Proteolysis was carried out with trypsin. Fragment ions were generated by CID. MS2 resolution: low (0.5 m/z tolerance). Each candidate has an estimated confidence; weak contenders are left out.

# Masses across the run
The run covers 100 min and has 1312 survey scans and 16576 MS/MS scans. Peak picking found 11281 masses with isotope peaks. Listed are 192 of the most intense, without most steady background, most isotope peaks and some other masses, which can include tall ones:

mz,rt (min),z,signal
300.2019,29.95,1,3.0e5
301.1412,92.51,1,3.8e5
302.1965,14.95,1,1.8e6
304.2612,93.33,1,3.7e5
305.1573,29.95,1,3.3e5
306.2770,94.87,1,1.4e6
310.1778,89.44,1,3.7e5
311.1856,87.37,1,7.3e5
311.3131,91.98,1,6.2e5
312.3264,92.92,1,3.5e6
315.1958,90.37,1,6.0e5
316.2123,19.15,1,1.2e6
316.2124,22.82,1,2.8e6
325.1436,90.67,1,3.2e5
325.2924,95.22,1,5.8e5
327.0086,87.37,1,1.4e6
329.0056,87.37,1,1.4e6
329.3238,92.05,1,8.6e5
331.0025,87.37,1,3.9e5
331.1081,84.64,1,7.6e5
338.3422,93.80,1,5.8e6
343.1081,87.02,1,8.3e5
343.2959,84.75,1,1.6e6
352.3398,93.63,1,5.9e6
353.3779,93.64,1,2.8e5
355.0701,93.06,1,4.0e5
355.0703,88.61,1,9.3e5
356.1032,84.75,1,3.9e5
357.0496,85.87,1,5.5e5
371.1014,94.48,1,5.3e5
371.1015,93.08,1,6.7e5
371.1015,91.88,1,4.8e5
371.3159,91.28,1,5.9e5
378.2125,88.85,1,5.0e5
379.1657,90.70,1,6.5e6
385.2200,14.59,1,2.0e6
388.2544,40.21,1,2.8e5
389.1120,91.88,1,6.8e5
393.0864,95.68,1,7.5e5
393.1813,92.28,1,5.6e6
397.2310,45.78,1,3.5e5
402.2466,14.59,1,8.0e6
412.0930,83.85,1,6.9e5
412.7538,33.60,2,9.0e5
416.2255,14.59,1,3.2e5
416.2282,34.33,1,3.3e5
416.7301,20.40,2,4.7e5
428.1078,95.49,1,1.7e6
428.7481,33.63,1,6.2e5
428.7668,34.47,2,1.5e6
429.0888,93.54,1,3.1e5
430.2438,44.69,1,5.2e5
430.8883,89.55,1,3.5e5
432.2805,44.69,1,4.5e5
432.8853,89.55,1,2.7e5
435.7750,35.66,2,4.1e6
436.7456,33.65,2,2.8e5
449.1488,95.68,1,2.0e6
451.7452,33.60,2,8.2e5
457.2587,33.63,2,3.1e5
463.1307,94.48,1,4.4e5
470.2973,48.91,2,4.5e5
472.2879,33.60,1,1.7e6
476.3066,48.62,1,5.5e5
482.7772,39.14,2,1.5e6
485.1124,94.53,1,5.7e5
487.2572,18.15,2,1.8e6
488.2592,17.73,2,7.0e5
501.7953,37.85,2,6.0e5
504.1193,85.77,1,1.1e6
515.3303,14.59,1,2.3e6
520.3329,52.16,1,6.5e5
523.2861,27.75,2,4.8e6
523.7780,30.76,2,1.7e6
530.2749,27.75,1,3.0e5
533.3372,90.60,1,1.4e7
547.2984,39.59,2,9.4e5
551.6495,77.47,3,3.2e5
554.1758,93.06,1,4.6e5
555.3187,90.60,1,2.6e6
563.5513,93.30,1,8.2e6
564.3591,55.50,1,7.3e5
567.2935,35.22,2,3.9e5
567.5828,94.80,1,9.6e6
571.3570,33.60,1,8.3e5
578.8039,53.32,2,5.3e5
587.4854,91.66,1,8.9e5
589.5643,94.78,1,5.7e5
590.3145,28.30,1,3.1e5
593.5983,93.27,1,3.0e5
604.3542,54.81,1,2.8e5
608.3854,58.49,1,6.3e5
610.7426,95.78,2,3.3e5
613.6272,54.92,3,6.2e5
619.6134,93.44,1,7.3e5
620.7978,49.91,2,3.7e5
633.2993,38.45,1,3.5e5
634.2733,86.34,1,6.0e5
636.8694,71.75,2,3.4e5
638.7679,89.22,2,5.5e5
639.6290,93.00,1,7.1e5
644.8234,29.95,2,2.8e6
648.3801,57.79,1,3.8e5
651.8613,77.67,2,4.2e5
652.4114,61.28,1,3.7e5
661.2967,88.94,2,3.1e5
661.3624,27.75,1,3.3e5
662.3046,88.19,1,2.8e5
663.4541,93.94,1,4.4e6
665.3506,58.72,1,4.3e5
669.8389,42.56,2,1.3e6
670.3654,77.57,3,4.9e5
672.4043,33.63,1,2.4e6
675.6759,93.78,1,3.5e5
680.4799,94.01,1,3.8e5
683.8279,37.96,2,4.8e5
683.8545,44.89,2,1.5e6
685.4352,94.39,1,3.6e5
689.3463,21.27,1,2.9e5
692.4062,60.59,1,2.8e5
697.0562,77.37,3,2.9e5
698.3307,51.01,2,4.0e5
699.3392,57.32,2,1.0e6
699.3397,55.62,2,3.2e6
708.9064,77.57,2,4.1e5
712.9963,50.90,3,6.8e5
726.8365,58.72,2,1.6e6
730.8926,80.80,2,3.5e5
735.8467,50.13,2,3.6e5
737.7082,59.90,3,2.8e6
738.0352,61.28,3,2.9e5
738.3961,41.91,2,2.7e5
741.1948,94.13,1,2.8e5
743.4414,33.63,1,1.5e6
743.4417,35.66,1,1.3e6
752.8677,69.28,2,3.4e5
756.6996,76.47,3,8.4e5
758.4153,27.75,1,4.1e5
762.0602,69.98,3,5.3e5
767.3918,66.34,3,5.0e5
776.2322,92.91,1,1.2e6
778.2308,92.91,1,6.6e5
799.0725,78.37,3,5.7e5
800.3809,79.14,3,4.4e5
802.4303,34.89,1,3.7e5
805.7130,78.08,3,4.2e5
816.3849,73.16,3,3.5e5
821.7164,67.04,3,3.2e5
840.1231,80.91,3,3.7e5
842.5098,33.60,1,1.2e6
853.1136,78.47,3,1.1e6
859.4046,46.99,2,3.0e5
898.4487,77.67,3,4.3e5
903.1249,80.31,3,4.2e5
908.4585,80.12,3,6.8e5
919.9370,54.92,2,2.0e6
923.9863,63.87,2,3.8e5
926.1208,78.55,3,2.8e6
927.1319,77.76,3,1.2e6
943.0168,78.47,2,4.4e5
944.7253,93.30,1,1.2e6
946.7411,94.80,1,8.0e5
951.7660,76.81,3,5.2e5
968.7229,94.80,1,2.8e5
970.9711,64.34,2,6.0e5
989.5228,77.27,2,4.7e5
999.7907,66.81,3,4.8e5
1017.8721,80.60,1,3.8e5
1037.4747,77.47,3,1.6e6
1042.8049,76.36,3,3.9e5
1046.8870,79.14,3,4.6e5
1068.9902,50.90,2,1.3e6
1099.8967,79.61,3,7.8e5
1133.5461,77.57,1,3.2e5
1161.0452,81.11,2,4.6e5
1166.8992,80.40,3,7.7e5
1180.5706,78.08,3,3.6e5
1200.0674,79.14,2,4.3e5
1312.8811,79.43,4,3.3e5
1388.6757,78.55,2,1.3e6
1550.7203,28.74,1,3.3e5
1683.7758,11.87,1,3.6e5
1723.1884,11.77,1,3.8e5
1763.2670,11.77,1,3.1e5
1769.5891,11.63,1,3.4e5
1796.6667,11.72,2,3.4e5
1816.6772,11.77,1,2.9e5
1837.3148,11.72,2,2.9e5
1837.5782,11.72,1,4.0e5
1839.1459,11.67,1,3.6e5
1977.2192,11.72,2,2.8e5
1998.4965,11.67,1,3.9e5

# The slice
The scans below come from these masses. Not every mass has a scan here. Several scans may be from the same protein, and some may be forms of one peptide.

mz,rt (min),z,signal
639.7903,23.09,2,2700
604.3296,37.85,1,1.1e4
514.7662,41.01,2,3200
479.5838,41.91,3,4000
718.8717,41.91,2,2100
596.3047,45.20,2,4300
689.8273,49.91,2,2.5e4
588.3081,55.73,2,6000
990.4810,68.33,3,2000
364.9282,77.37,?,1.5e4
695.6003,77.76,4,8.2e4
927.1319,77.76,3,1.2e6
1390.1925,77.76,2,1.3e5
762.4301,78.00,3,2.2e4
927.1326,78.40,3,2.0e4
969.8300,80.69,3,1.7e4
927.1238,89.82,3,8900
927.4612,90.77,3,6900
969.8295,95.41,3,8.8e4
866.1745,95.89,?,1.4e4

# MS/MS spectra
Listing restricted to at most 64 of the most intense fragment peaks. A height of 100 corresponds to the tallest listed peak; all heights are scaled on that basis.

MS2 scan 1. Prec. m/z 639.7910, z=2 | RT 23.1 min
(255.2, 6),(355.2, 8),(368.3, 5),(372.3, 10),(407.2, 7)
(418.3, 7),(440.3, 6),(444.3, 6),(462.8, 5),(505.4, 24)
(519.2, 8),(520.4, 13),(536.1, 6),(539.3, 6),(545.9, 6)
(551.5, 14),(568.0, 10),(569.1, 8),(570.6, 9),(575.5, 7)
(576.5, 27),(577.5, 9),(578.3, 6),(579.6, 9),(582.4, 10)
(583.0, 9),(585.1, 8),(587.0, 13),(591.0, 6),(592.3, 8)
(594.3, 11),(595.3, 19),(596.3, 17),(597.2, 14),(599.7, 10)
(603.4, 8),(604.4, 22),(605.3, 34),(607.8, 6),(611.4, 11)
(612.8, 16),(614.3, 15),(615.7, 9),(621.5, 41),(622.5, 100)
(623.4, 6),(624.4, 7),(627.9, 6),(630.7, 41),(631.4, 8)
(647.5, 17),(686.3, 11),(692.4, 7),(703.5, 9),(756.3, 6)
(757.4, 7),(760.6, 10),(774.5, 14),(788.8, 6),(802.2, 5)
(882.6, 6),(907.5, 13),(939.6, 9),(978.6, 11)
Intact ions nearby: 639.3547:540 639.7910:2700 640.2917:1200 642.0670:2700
Plausible peptides: {"DGQAM[Oxidation]LAASQDR": 0.99}
Source protein: Branched-chain amino acid transport system permease protein (SAMN02745229_01998, A0A1M5Z773, Butyrivibrio fibrisolvens)
Identified fragments: b4-NH3 355.2; b4 372.3; y3 418.3; y4 505.4; b5 519.2; y5 576.5; y5 13C 577.5; a6 604.4; p-H2O²⁺ 630.7; y6 647.5; b7 703.5; b8-NH3 757.4; y7 760.6; b8 774.5; y8 907.5; y9 978.6

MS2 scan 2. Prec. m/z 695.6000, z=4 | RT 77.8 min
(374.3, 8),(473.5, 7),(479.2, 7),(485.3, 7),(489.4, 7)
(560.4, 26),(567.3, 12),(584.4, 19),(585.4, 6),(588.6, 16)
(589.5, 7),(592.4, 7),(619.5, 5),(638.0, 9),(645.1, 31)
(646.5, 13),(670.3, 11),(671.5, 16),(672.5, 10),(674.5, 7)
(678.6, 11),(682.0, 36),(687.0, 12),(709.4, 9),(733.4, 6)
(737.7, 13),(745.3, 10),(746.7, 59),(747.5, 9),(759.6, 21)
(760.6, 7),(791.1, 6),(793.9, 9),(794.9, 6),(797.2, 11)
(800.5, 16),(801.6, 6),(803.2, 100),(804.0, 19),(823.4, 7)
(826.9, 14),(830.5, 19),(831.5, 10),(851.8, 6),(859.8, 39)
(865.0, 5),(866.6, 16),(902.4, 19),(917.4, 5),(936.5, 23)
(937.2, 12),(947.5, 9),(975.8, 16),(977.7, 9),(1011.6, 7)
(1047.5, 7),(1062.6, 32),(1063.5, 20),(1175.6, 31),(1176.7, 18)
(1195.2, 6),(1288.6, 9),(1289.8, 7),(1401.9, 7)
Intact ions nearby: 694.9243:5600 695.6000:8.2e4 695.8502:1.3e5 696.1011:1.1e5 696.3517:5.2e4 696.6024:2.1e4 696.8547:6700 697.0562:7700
Plausible peptides: {"AGIENVSEFDIIEANEAFAAQSVAVGK": 0.99}
Source protein: Acetyl-CoA acetyltransferase (SAMN02745229_03523, A0A1M6DGJ6, Butyrivibrio fibrisolvens)
Identified fragments: y4 374.3; y5 473.5; b5 485.3; y10²⁺ 489.4; y6 560.4; b6-NH3 567.3; b6 584.4; b6 13C 585.4; b11²⁺ 588.6; b12²⁺ 645.1; y13²⁺ 646.5; b7 671.5; y14²⁺ 682.0; b13²⁺ 709.4; y15-H2O²⁺ 737.7; b14²⁺ 745.3; y15²⁺ 746.7; y8 759.6; y8 13C 760.6; b8 800.5; b8 13C 801.6; y16²⁺ 803.2; y9 830.5; y9 13C 831.5; y17²⁺ 859.8; b16²⁺ 866.6; b17²⁺ 902.4; y18²⁺ 917.4; b9 947.5; b18²⁺ 975.8; y10 977.7; b10 1062.6; b10 13C 1063.5; b11 1175.6; b11 13C 1176.7; b12 or b25²⁺ 1288.6

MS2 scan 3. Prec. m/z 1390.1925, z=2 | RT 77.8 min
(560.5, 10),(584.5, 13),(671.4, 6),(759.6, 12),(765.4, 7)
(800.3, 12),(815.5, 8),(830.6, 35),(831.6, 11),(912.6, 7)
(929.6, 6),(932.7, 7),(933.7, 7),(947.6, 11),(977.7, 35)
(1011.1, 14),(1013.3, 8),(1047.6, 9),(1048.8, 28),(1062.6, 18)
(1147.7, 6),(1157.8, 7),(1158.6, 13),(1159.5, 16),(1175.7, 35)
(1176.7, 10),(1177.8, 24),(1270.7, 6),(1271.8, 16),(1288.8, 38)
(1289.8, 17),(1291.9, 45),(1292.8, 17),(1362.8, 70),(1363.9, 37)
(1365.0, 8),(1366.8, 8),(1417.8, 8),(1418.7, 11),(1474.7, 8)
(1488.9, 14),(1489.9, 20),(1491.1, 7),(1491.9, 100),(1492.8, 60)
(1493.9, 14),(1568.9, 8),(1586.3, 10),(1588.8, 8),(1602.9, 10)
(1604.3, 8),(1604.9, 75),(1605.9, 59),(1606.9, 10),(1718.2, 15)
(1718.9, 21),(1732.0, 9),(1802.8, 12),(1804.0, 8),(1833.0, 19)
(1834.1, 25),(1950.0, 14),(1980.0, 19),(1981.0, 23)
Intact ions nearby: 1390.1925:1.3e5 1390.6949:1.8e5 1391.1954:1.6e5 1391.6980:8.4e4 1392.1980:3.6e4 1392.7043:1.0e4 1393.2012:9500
Same neutral mass as scan 2, at another charge and at about the same time. Recurring here: scan 2's b6, b9, b10, b11, y6, y8, y9 and y10.
Plausible peptides: {"AGIENVSEFDIIEANEAFAAQSVAVGK": 0.99}
Source protein: Acetyl-CoA acetyltransferase (SAMN02745229_03523, A0A1M6DGJ6, Butyrivibrio fibrisolvens)
Identified fragments: y6 560.5; b6 584.5; y8 759.6; y9 830.6; y9 13C 831.6; b9-H2O 929.6; b9 947.6; y10 977.7; y11 1048.8; b10 1062.6; a11 1147.7; b11-H2O 1157.8; b11-NH3 1158.6; b11 1175.7; b11 13C 1176.7; y12 1177.8; b12-H2O 1270.7; b12-NH3 1271.8; b12 1288.8; b12 13C 1289.8; y13 1291.9; y13 13C 1292.8; y14 1362.8; y14 13C 1363.9; b13 1417.8; b14 1488.9; y15 1491.9; y15 13C 1492.8; b15 1602.9; y16 1604.9; y16 13C 1605.9; y17 1718.2; b16 1732.0; y18 1833.0; y18 13C 1834.1; b18 1950.0; y19 1980.0; y19 13C 1981.0

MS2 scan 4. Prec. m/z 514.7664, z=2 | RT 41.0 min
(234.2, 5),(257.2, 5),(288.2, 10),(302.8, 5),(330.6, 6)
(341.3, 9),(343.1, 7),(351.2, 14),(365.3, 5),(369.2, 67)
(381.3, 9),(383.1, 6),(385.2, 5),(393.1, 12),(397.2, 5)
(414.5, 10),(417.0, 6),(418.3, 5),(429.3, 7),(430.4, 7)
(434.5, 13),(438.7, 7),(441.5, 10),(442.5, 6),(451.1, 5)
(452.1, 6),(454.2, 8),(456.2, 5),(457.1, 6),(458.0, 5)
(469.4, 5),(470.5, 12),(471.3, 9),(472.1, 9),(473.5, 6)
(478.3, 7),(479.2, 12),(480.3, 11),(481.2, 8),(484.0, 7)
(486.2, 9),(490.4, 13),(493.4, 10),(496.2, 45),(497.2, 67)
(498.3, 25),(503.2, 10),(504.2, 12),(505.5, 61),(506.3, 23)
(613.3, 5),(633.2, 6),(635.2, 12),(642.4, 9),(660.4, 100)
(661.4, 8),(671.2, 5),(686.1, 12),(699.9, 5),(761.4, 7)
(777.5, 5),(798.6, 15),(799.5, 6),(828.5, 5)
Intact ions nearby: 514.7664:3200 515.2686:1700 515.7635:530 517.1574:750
Plausible peptides: {"[Gln->pyro-Glu]-QGVTPESLSK": 0.55}
Source protein: Acetyl-CoA acetyltransferase (SAMN02745229_03523, A0A1M6DGJ6, Butyrivibrio fibrisolvens), if the peptide is right
Identified fragments: y2 234.2; a4 341.3; b4-H2O 351.2; b4 369.2; y7²⁺ 381.3; y4 434.5; p-H2O²⁺ 505.5; y6-H2O 642.4; y6 660.4; y6 13C 661.4; y7 761.4; b8-H2O 777.5

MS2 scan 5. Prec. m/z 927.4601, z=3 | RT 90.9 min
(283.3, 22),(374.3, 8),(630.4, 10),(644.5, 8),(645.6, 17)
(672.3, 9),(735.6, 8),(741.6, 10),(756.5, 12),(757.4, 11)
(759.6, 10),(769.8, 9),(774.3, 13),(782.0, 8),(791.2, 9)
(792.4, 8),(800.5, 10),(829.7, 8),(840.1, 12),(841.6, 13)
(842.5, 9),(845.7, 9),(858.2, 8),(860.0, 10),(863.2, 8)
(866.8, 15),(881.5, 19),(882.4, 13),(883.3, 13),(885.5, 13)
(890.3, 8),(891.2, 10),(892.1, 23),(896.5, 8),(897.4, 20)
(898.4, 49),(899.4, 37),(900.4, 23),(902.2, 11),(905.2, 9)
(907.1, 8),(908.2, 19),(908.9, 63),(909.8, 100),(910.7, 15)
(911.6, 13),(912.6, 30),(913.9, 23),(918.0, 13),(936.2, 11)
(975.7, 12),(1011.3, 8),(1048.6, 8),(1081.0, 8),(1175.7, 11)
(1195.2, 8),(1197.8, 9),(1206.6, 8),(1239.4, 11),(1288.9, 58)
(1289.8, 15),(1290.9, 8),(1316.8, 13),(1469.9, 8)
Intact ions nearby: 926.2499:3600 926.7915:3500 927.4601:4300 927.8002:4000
Compared with scan 2, this peptide measures about 0.99 Da heavier. Shared peaks include scan 2's b8, b11, b16²⁺, y4, y8 and y17²⁺.
Plausible peptides: {"AGIENVSEFDIIEAN[Deamidated]EAFAAQSVAVGK": 0.50, "AGIEN[Deamidated]VSEFDIIEANEAFAAQSVAVGK": 0.10}
The peaks do not settle the modification site.
Source protein: Acetyl-CoA acetyltransferase (SAMN02745229_03523, A0A1M6DGJ6, Butyrivibrio fibrisolvens), if the peptide is right
Identified fragments for the first candidate: y4 374.3; y8 759.6; b8 800.5; b16-H2O²⁺ 858.2; y17²⁺ 860.0; b16²⁺ 866.8; y18-H2O²⁺ or y18-NH3²⁺ 908.9; y11 1048.6; b11 1175.7; b23-H2O²⁺ 1195.2; b25²⁺ or b12 1288.9

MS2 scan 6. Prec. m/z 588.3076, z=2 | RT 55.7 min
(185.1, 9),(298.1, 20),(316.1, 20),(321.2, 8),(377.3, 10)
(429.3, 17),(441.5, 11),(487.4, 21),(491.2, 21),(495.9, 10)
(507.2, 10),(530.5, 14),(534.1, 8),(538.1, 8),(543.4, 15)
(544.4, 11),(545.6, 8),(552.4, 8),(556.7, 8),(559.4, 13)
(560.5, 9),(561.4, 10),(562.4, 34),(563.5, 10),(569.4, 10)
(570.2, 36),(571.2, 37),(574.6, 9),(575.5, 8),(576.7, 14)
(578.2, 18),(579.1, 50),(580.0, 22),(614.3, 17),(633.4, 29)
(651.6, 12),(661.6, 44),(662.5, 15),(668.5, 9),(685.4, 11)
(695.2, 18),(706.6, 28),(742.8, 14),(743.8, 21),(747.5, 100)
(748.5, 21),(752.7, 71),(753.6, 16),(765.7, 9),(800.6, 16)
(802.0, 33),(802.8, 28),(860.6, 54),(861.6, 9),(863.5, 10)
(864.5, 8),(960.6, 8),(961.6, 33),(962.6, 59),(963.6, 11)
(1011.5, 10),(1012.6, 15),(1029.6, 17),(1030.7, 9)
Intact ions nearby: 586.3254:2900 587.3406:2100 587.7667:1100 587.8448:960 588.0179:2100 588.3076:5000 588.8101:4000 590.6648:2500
Plausible peptides: {"DSLLNAANMVK": 0.99}
Source protein: YidC/Oxa1 family membrane protein insertase (SAMN02745229_03285, A0A1M6C5X2, Butyrivibrio fibrisolvens)
Identified fragments: b2-H2O 185.1; b3 316.1; y3 377.3; b4 429.3; y9²⁺ 487.4; y4 491.2; b5 543.4; y5 562.4; y5 13C 563.5; p-H2O²⁺ 579.1; b6 614.3; y6 633.4; b7-NH3 668.5; b7 685.4; y7 747.5; y7 13C 748.5; y8 860.6; y8 13C 861.6; b10-H2O 1011.5; b10-NH3 1012.6; b10 1029.6; b10 13C 1030.7

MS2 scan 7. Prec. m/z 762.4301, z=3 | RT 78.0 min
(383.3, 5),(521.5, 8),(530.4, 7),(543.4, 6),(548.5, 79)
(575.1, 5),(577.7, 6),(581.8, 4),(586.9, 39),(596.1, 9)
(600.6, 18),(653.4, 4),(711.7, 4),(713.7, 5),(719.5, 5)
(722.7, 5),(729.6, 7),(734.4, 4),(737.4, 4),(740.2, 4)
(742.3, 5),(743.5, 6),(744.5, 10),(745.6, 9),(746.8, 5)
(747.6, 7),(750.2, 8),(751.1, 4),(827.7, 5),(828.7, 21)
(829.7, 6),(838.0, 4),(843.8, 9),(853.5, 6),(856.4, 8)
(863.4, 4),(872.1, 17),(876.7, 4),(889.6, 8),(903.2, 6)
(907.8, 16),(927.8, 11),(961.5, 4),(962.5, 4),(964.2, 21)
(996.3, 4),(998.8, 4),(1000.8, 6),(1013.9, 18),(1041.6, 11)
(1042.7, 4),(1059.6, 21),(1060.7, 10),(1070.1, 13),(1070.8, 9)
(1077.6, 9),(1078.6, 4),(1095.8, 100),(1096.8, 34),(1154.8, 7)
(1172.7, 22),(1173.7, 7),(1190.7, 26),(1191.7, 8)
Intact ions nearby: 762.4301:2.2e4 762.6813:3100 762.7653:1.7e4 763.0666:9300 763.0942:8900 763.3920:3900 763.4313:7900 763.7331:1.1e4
Plausible peptides: {"TAIGTMGGSLSTIPAVDLGAIVIK": 0.99}
Source protein: Acetyl-CoA acetyltransferase (SAMN02745229_03523, A0A1M6DGJ6, Butyrivibrio fibrisolvens)
Identified fragments: y11²⁺ 548.5; b13-H2O²⁺ 586.9; b13²⁺ or y12-H2O²⁺ 596.1; y6 600.6; y7 713.7; b16²⁺ 729.6; y17²⁺ 827.7; y8 828.7; y8 13C 829.7; b18²⁺ 843.8; b19²⁺ 872.1; b10 889.6; b20²⁺ 907.8; y9 927.8; b21²⁺ 964.2; y10 998.8; y21²⁺ 1000.8; b22²⁺ 1013.9; b23²⁺ 1070.1; b12 1077.6; b12 13C 1078.6; y11 1095.8; y11 13C 1096.8; b13-H2O 1172.7; b13-H2O 13C 1173.7; b13 1190.7; b13 13C 1191.7

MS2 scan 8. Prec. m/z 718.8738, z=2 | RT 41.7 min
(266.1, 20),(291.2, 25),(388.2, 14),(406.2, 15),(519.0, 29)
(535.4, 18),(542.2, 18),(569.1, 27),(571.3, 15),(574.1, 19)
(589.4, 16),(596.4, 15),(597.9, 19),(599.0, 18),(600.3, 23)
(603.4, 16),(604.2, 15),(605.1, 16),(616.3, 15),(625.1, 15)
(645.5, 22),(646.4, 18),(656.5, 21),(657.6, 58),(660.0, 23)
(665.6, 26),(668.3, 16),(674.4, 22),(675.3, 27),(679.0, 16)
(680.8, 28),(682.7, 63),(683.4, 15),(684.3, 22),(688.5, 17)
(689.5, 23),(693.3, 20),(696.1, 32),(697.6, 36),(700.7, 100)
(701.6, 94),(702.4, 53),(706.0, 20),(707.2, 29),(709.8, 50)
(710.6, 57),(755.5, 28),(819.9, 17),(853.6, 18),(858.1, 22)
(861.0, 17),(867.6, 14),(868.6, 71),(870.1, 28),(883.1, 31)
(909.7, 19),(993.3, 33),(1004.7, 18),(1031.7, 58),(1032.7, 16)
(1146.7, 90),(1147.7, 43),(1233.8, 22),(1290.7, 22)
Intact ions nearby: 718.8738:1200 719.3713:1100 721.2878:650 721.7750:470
Plausible peptides: {"RLEEVGALYDSGK": 0.99}
Source protein: YidC/Oxa1 family membrane protein insertase (SAMN02745229_03285, A0A1M6C5X2, Butyrivibrio fibrisolvens)
Identified fragments: y3 291.2; y4 406.2; a6 656.5; b6 684.3; p-H2O²⁺ 709.8; b7 755.5; b8 868.6; y9 909.7; b9 1031.7; b9 13C 1032.7; b10 1146.7; b10 13C 1147.7; b11 1233.8; b12 1290.7

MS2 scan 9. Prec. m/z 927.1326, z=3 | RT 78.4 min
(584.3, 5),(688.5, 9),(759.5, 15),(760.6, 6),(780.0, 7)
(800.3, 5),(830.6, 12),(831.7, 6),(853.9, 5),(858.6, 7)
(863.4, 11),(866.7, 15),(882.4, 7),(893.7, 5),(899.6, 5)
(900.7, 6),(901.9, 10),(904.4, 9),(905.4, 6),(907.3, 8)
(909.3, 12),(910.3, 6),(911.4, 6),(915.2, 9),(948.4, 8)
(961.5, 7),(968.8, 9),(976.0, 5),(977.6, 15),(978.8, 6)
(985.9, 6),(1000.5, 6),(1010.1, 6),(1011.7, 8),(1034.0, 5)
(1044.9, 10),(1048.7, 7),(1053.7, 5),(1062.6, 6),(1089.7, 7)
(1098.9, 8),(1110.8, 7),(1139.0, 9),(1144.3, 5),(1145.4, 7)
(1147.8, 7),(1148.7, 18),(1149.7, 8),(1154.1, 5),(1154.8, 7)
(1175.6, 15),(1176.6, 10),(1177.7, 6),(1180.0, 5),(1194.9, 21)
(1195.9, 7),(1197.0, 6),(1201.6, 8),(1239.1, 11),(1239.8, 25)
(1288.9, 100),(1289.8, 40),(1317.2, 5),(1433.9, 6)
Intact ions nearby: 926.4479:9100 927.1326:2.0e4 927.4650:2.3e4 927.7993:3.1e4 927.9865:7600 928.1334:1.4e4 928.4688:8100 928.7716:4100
Same neutral mass as scan 2, in a different charge state. Shared peaks include that scan's b6, b10, b11, b16²⁺, b17²⁺, y8, y9 and y10.
Plausible peptides: {"AGIENVSEFDIIEANEAFAAQSVAVGK": 0.90}
Source protein: Acetyl-CoA acetyltransferase (SAMN02745229_03523, A0A1M6DGJ6, Butyrivibrio fibrisolvens)
Identified fragments: b6 584.3; y7 688.5; y8 759.5; y8 13C 760.6; y9 830.6; y9 13C 831.7; b16²⁺ 866.7; b17²⁺ 901.9; y10 977.6; y11 1048.7; b10 1062.6; y21²⁺ 1098.9; b21²⁺ 1110.8; b11 1175.6; b11 13C 1176.6; b23-H2O²⁺ 1194.9; b24²⁺ 1239.1; b25²⁺ 1288.9

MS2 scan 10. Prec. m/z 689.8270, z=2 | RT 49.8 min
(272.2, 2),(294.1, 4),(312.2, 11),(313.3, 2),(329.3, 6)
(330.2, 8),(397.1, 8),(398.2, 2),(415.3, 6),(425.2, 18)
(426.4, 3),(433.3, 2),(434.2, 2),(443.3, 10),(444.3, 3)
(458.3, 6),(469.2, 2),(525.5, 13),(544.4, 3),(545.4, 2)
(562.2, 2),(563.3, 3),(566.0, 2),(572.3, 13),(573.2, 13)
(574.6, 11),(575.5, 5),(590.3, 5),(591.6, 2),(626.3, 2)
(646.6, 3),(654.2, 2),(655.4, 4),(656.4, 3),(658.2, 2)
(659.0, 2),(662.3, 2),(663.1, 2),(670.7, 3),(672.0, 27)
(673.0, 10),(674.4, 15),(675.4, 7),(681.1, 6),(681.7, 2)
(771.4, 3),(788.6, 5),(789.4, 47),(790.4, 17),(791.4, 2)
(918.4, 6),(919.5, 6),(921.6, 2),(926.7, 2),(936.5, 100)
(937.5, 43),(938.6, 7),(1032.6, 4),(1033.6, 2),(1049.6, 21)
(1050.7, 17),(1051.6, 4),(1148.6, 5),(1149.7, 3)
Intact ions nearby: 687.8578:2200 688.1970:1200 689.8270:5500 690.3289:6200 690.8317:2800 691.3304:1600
Plausible peptides: {"ETVIFDTDEGPR": 0.99}
Source protein: Acetyl-CoA acetyltransferase (SAMN02745229_03523, A0A1M6DGJ6, Butyrivibrio fibrisolvens)
Identified fragments: y2 272.2; b3-H2O or y3-NH3 312.2; y3 329.3; b3 330.2; a4 415.3; b4-H2O 425.2; b4 443.3; b4 13C 444.3; y4 458.3; y9²⁺ 525.5; b5-H2O 572.3; y5 573.2; b5 590.3; y6 674.4; y6 13C 675.4; p-H2O²⁺ 681.1; y7-H2O 771.4; b7-H2O 788.6; y7 789.4; y7 13C 790.4; y8-H2O 918.4; b8 921.6; y8 936.5; y8 13C 937.5; y9 1049.6; y9 13C 1050.7; y10 1148.6; y10 13C 1149.7

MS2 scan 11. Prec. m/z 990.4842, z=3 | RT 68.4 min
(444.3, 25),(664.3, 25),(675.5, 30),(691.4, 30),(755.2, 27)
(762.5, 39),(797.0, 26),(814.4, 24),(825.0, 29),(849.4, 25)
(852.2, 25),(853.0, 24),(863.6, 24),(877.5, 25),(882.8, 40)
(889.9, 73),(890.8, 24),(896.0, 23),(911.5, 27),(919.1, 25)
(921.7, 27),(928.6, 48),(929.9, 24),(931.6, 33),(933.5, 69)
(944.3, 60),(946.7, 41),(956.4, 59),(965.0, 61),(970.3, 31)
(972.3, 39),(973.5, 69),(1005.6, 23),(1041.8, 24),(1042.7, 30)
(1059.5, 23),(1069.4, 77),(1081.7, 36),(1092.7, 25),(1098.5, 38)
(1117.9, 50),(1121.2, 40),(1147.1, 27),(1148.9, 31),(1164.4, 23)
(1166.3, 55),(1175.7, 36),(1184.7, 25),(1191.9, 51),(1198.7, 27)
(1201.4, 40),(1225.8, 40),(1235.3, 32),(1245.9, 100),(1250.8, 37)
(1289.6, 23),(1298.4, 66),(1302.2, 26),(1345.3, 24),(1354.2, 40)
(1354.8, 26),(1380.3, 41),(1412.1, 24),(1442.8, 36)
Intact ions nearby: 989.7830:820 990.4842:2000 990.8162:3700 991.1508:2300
Plausible peptides: {"VAVVYWSGTGNTAAMAQAVSDGASATGAEVK": 0.90}
Source protein: Flavodoxin (SAMN02745229_01254, A0A1M5X2X8, Butyrivibrio fibrisolvens)
Identified fragments: y7 675.5; b15²⁺ 755.2; y8 762.5; y17²⁺ 797.0; b18²⁺ 889.9; y11 1005.6; b22²⁺ 1069.4; y12 1092.7; b28²⁺ 1298.4; b30²⁺ 1412.1

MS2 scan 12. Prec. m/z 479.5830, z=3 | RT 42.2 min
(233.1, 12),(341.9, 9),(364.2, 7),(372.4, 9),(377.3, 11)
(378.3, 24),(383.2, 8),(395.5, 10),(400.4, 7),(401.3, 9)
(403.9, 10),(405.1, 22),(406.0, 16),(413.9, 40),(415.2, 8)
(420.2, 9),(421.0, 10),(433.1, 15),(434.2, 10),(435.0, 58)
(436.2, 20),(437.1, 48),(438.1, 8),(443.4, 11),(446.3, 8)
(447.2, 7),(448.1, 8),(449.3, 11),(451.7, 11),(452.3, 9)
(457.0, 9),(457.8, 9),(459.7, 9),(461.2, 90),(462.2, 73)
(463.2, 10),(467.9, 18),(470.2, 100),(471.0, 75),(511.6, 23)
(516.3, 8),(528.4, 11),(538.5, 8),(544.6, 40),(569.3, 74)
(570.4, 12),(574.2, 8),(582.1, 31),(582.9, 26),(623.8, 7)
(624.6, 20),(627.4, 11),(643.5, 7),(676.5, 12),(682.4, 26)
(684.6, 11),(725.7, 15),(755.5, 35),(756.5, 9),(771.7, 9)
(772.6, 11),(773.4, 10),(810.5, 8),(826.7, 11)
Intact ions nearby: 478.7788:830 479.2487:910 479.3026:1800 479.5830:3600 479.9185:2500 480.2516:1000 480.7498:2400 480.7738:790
Plausible peptides: {"RLEEVGALYDSGK": 0.99}
Source protein: YidC/Oxa1 family membrane protein insertase (SAMN02745229_03285, A0A1M6C5X2, Butyrivibrio fibrisolvens)
Identified fragments: y6²⁺ 341.9; y7²⁺ 377.3; b7²⁺ 378.3; b8²⁺ 435.0; y9-H2O²⁺ 446.3; b9²⁺ 516.3; b4 528.4; y5 569.3; y5 13C 570.4; b10²⁺ 574.2; b5 627.4; y6 682.4; b6 684.6; b7 755.5; b7 13C 756.5; y8 810.5

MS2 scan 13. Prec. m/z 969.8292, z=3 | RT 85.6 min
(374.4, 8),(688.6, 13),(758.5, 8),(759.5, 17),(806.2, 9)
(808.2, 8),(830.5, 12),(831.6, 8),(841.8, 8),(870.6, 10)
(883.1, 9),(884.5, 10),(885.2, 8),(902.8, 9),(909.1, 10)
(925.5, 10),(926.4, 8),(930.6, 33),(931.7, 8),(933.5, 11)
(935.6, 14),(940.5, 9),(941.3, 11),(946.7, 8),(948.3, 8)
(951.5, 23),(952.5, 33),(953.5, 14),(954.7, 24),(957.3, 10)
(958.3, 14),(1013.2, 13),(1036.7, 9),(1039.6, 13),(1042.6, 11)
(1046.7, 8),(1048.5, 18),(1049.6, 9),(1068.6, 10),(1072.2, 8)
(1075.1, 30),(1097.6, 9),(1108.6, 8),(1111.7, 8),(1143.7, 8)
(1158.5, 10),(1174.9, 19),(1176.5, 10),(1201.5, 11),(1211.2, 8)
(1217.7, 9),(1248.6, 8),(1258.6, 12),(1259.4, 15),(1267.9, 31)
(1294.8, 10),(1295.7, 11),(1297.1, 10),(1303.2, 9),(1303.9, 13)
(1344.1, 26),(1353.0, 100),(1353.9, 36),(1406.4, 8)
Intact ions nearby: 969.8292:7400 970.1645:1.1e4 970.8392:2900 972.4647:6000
Against scan 9, the neutral mass is about 128.09 Da heavier. The peaks in common include that scan's y7, y8, y9 and y11. Moved by the same mass, divided by the ion's charge: that scan's b16²⁺ to 930.6 (b17²⁺ here), b21²⁺ to 1174.9 (b22²⁺ here), b24²⁺ to 1303.2 (b25²⁺ here), b25²⁺ to 1353.0 (b26²⁺ here).
Plausible peptides: {"KAGIENVSEFDIIEANEAFAAQSVAVGK": 0.90}
Source protein: Acetyl-CoA acetyltransferase (SAMN02745229_03523, A0A1M6DGJ6, Butyrivibrio fibrisolvens)
Identified fragments: y4 374.4; y7 688.6; y8 759.5; y9 830.5; b17²⁺ 930.6; b19²⁺ 1039.6; y11 1048.5; y11 13C 1049.6; b20²⁺ 1075.1; b22²⁺ 1174.9; b24²⁺ 1267.9; b25²⁺ 1303.2; b26²⁺ 1353.0

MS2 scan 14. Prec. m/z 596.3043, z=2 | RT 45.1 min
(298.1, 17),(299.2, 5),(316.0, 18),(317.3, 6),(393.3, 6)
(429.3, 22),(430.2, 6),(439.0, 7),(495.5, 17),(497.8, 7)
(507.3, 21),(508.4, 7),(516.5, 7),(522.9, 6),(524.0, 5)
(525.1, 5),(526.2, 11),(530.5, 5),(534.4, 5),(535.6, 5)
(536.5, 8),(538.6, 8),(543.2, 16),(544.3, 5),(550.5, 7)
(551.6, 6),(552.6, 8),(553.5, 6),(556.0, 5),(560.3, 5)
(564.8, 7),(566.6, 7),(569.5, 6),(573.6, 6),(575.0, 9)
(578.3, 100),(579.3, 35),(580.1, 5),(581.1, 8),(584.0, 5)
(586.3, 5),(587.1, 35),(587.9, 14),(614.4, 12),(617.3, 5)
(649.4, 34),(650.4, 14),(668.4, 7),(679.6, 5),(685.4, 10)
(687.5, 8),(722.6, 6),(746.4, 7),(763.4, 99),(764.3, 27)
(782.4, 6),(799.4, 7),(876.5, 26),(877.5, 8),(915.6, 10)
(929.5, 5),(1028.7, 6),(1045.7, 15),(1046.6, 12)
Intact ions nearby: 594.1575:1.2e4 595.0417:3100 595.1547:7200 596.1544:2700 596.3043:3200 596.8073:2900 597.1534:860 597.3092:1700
Relative to scan 6, the neutral mass is about 15.99 Da heavier. Shared peaks include scan 6's b4, b5, b6 and b7. Moved by the same mass: scan 6's b10 to 1045.7, y3 to 393.3, y4 to 507.3, y5 to 578.3, y6 to 649.4.
Plausible peptides: {"DSLLNAANM[Oxidation]VK": 0.99}
Source protein: YidC/Oxa1 family membrane protein insertase (SAMN02745229_03285, A0A1M6C5X2, Butyrivibrio fibrisolvens)
Identified fragments: b3-H2O 298.1; y3 393.3; b4 429.3; b4 13C 430.2; y9²⁺ 495.5; y4 507.3; y4 13C 508.4; b5-NH3 526.2; b5 543.2; b5 13C 544.3; y5 578.3; y5 13C 579.3; p-H2O²⁺ 587.1; b6 614.4; y6 649.4; y6 13C 650.4; b7-NH3 668.4; b7 685.4; y7-NH3 746.4; y7 763.4; y7 13C 764.3; b8-NH3 782.4; b8 799.4; y8 876.5; y8 13C 877.5; b9-NH3 929.5; b10 1045.7; b10 13C 1046.6

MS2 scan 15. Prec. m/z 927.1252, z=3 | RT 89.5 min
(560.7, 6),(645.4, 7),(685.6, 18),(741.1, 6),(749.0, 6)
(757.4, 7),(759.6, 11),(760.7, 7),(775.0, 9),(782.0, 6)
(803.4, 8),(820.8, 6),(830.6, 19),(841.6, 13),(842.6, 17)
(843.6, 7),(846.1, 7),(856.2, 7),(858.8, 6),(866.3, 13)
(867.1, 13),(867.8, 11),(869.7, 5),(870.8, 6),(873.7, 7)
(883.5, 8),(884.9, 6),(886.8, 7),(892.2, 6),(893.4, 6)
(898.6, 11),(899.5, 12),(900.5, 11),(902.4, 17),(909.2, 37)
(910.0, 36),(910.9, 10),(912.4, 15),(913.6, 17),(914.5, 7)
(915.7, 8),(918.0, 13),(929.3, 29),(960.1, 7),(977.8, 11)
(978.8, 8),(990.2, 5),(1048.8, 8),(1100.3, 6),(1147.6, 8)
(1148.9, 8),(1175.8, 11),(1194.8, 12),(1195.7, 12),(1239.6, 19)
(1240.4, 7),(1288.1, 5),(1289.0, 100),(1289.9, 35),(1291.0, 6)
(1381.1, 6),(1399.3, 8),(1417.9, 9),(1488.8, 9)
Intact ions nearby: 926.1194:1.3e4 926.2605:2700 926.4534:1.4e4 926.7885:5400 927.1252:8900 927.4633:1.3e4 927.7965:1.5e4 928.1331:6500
Same neutral mass as scan 3, at another charge, but 12 min later. The peaks in common include that scan's b11, b13, b14, y6, y8, y9, y10 and y11.
Plausible peptides: {"AGIENVSEFDIIEANEAFAAQSVAVGK": 0.90}
Source protein: Acetyl-CoA acetyltransferase (SAMN02745229_03523, A0A1M6DGJ6, Butyrivibrio fibrisolvens)
Identified fragments: y6 560.7; y8 759.6; y8 13C 760.7; y16²⁺ 803.4; y9 830.6; b17²⁺ 902.4; y10 977.8; y10 13C 978.8; y11 1048.8; b11 1175.8; b23-H2O²⁺ 1194.8; b24²⁺ 1239.6; b25²⁺ 1289.0; b13 1417.9; b14 1488.8

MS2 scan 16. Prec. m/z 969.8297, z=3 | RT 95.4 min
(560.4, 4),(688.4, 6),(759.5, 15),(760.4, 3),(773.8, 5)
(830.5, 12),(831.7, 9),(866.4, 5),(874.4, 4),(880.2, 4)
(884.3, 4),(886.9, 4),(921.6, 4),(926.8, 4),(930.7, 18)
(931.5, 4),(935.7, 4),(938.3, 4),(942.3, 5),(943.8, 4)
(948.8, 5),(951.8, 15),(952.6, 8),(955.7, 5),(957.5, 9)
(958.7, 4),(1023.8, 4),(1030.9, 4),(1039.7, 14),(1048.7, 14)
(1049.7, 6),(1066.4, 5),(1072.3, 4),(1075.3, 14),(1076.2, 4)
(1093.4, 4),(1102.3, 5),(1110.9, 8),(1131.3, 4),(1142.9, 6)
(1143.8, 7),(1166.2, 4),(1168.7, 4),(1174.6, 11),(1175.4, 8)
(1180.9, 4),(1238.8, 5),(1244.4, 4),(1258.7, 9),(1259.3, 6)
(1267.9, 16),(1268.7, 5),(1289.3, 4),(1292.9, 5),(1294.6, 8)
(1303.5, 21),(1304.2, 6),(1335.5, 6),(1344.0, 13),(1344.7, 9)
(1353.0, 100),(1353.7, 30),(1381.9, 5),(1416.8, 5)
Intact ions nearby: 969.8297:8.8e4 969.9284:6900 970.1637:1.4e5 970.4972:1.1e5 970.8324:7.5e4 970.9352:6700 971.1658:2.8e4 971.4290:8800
The same precursor as scan 13, but 10 min later. Shared peaks include scan 13's b20²⁺, b22²⁺, b24²⁺, b26²⁺, y7, y8, y9 and y11.
Plausible peptides: {"KAGIENVSEFDIIEANEAFAAQSVAVGK": 0.90}
Source protein: Acetyl-CoA acetyltransferase (SAMN02745229_03523, A0A1M6DGJ6, Butyrivibrio fibrisolvens)
Identified fragments: y6 560.4; y7 688.4; y8 759.5; y8 13C 760.4; y9 830.5; b17²⁺ 930.7; b19²⁺ 1039.7; y11 1048.7; y11 13C 1049.7; b20²⁺ 1075.3; b21²⁺ 1110.9; b22²⁺ 1174.6; b24-H2O²⁺ 1258.7; b24²⁺ 1267.9; b25²⁺ or b12 1303.5; b26-H2O²⁺ or b26-NH3²⁺ 1344.0; b26²⁺ 1353.0; b13 1416.8

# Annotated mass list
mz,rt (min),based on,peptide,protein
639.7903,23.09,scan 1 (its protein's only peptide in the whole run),DGQAM[Oxidation]LAASQDR,Branched-chain amino acid transport system permease protein (A0A1M5Z773) (rests on one peptide)
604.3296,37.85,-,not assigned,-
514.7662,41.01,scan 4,[Gln->pyro-Glu]-QGVTPESLSK (uncertain),"Acetyl-CoA acetyltransferase (A0A1M6DGJ6), if the peptide is right"
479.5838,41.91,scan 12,RLEEVGALYDSGK,YidC/Oxa1 family membrane protein insertase (A0A1M6C5X2)
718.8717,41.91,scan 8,RLEEVGALYDSGK,YidC/Oxa1 family membrane protein insertase (A0A1M6C5X2)
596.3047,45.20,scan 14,DSLLNAANM[Oxidation]VK,YidC/Oxa1 family membrane protein insertase (A0A1M6C5X2)
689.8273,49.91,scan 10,ETVIFDTDEGPR,Acetyl-CoA acetyltransferase (A0A1M6DGJ6)
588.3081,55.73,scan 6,DSLLNAANMVK,YidC/Oxa1 family membrane protein insertase (A0A1M6C5X2)
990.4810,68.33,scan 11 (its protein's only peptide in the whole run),VAVVYWSGTGNTAAMAQAVSDGASATGAEVK,Flavodoxin (A0A1M5X2X8) (rests on one peptide)
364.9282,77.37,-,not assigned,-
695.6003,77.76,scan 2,AGIENVSEFDIIEANEAFAAQSVAVGK,Acetyl-CoA acetyltransferase (A0A1M6DGJ6)
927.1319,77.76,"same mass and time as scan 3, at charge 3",AGIENVSEFDIIEANEAFAAQSVAVGK,Acetyl-CoA acetyltransferase (A0A1M6DGJ6)
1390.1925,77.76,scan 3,AGIENVSEFDIIEANEAFAAQSVAVGK,Acetyl-CoA acetyltransferase (A0A1M6DGJ6)
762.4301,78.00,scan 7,TAIGTMGGSLSTIPAVDLGAIVIK,Acetyl-CoA acetyltransferase (A0A1M6DGJ6)
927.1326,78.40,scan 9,AGIENVSEFDIIEANEAFAAQSVAVGK,Acetyl-CoA acetyltransferase (A0A1M6DGJ6)
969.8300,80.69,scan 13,KAGIENVSEFDIIEANEAFAAQSVAVGK,Acetyl-CoA acetyltransferase (A0A1M6DGJ6)
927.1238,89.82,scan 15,AGIENVSEFDIIEANEAFAAQSVAVGK,Acetyl-CoA acetyltransferase (A0A1M6DGJ6)
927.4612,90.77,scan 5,AGIENVSEFDIIEAN[Deamidated]EAFAAQSVAVGK (uncertain),"Acetyl-CoA acetyltransferase (A0A1M6DGJ6), if the peptide is right"
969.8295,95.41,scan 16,KAGIENVSEFDIIEANEAFAAQSVAVGK,Acetyl-CoA acetyltransferase (A0A1M6DGJ6)
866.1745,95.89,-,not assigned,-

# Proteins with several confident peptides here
- Scans 2, 3, 7, 9, 10, 13, 15 and 16: 4 peptides of Acetyl-CoA acetyltransferase (SAMN02745229_03523, A0A1M6DGJ6, Butyrivibrio fibrisolvens). These scans cover residues 13-36, 215-226 and 307-334 of its 400 residues. Scans 4 and 5 may belong here too.
- Scans 6, 8, 12 and 14: 2 peptides of YidC/Oxa1 family membrane protein insertase (SAMN02745229_03285, A0A1M6C5X2, Butyrivibrio fibrisolvens). These scans cover residues 415-427 and 431-441 of its 447 residues.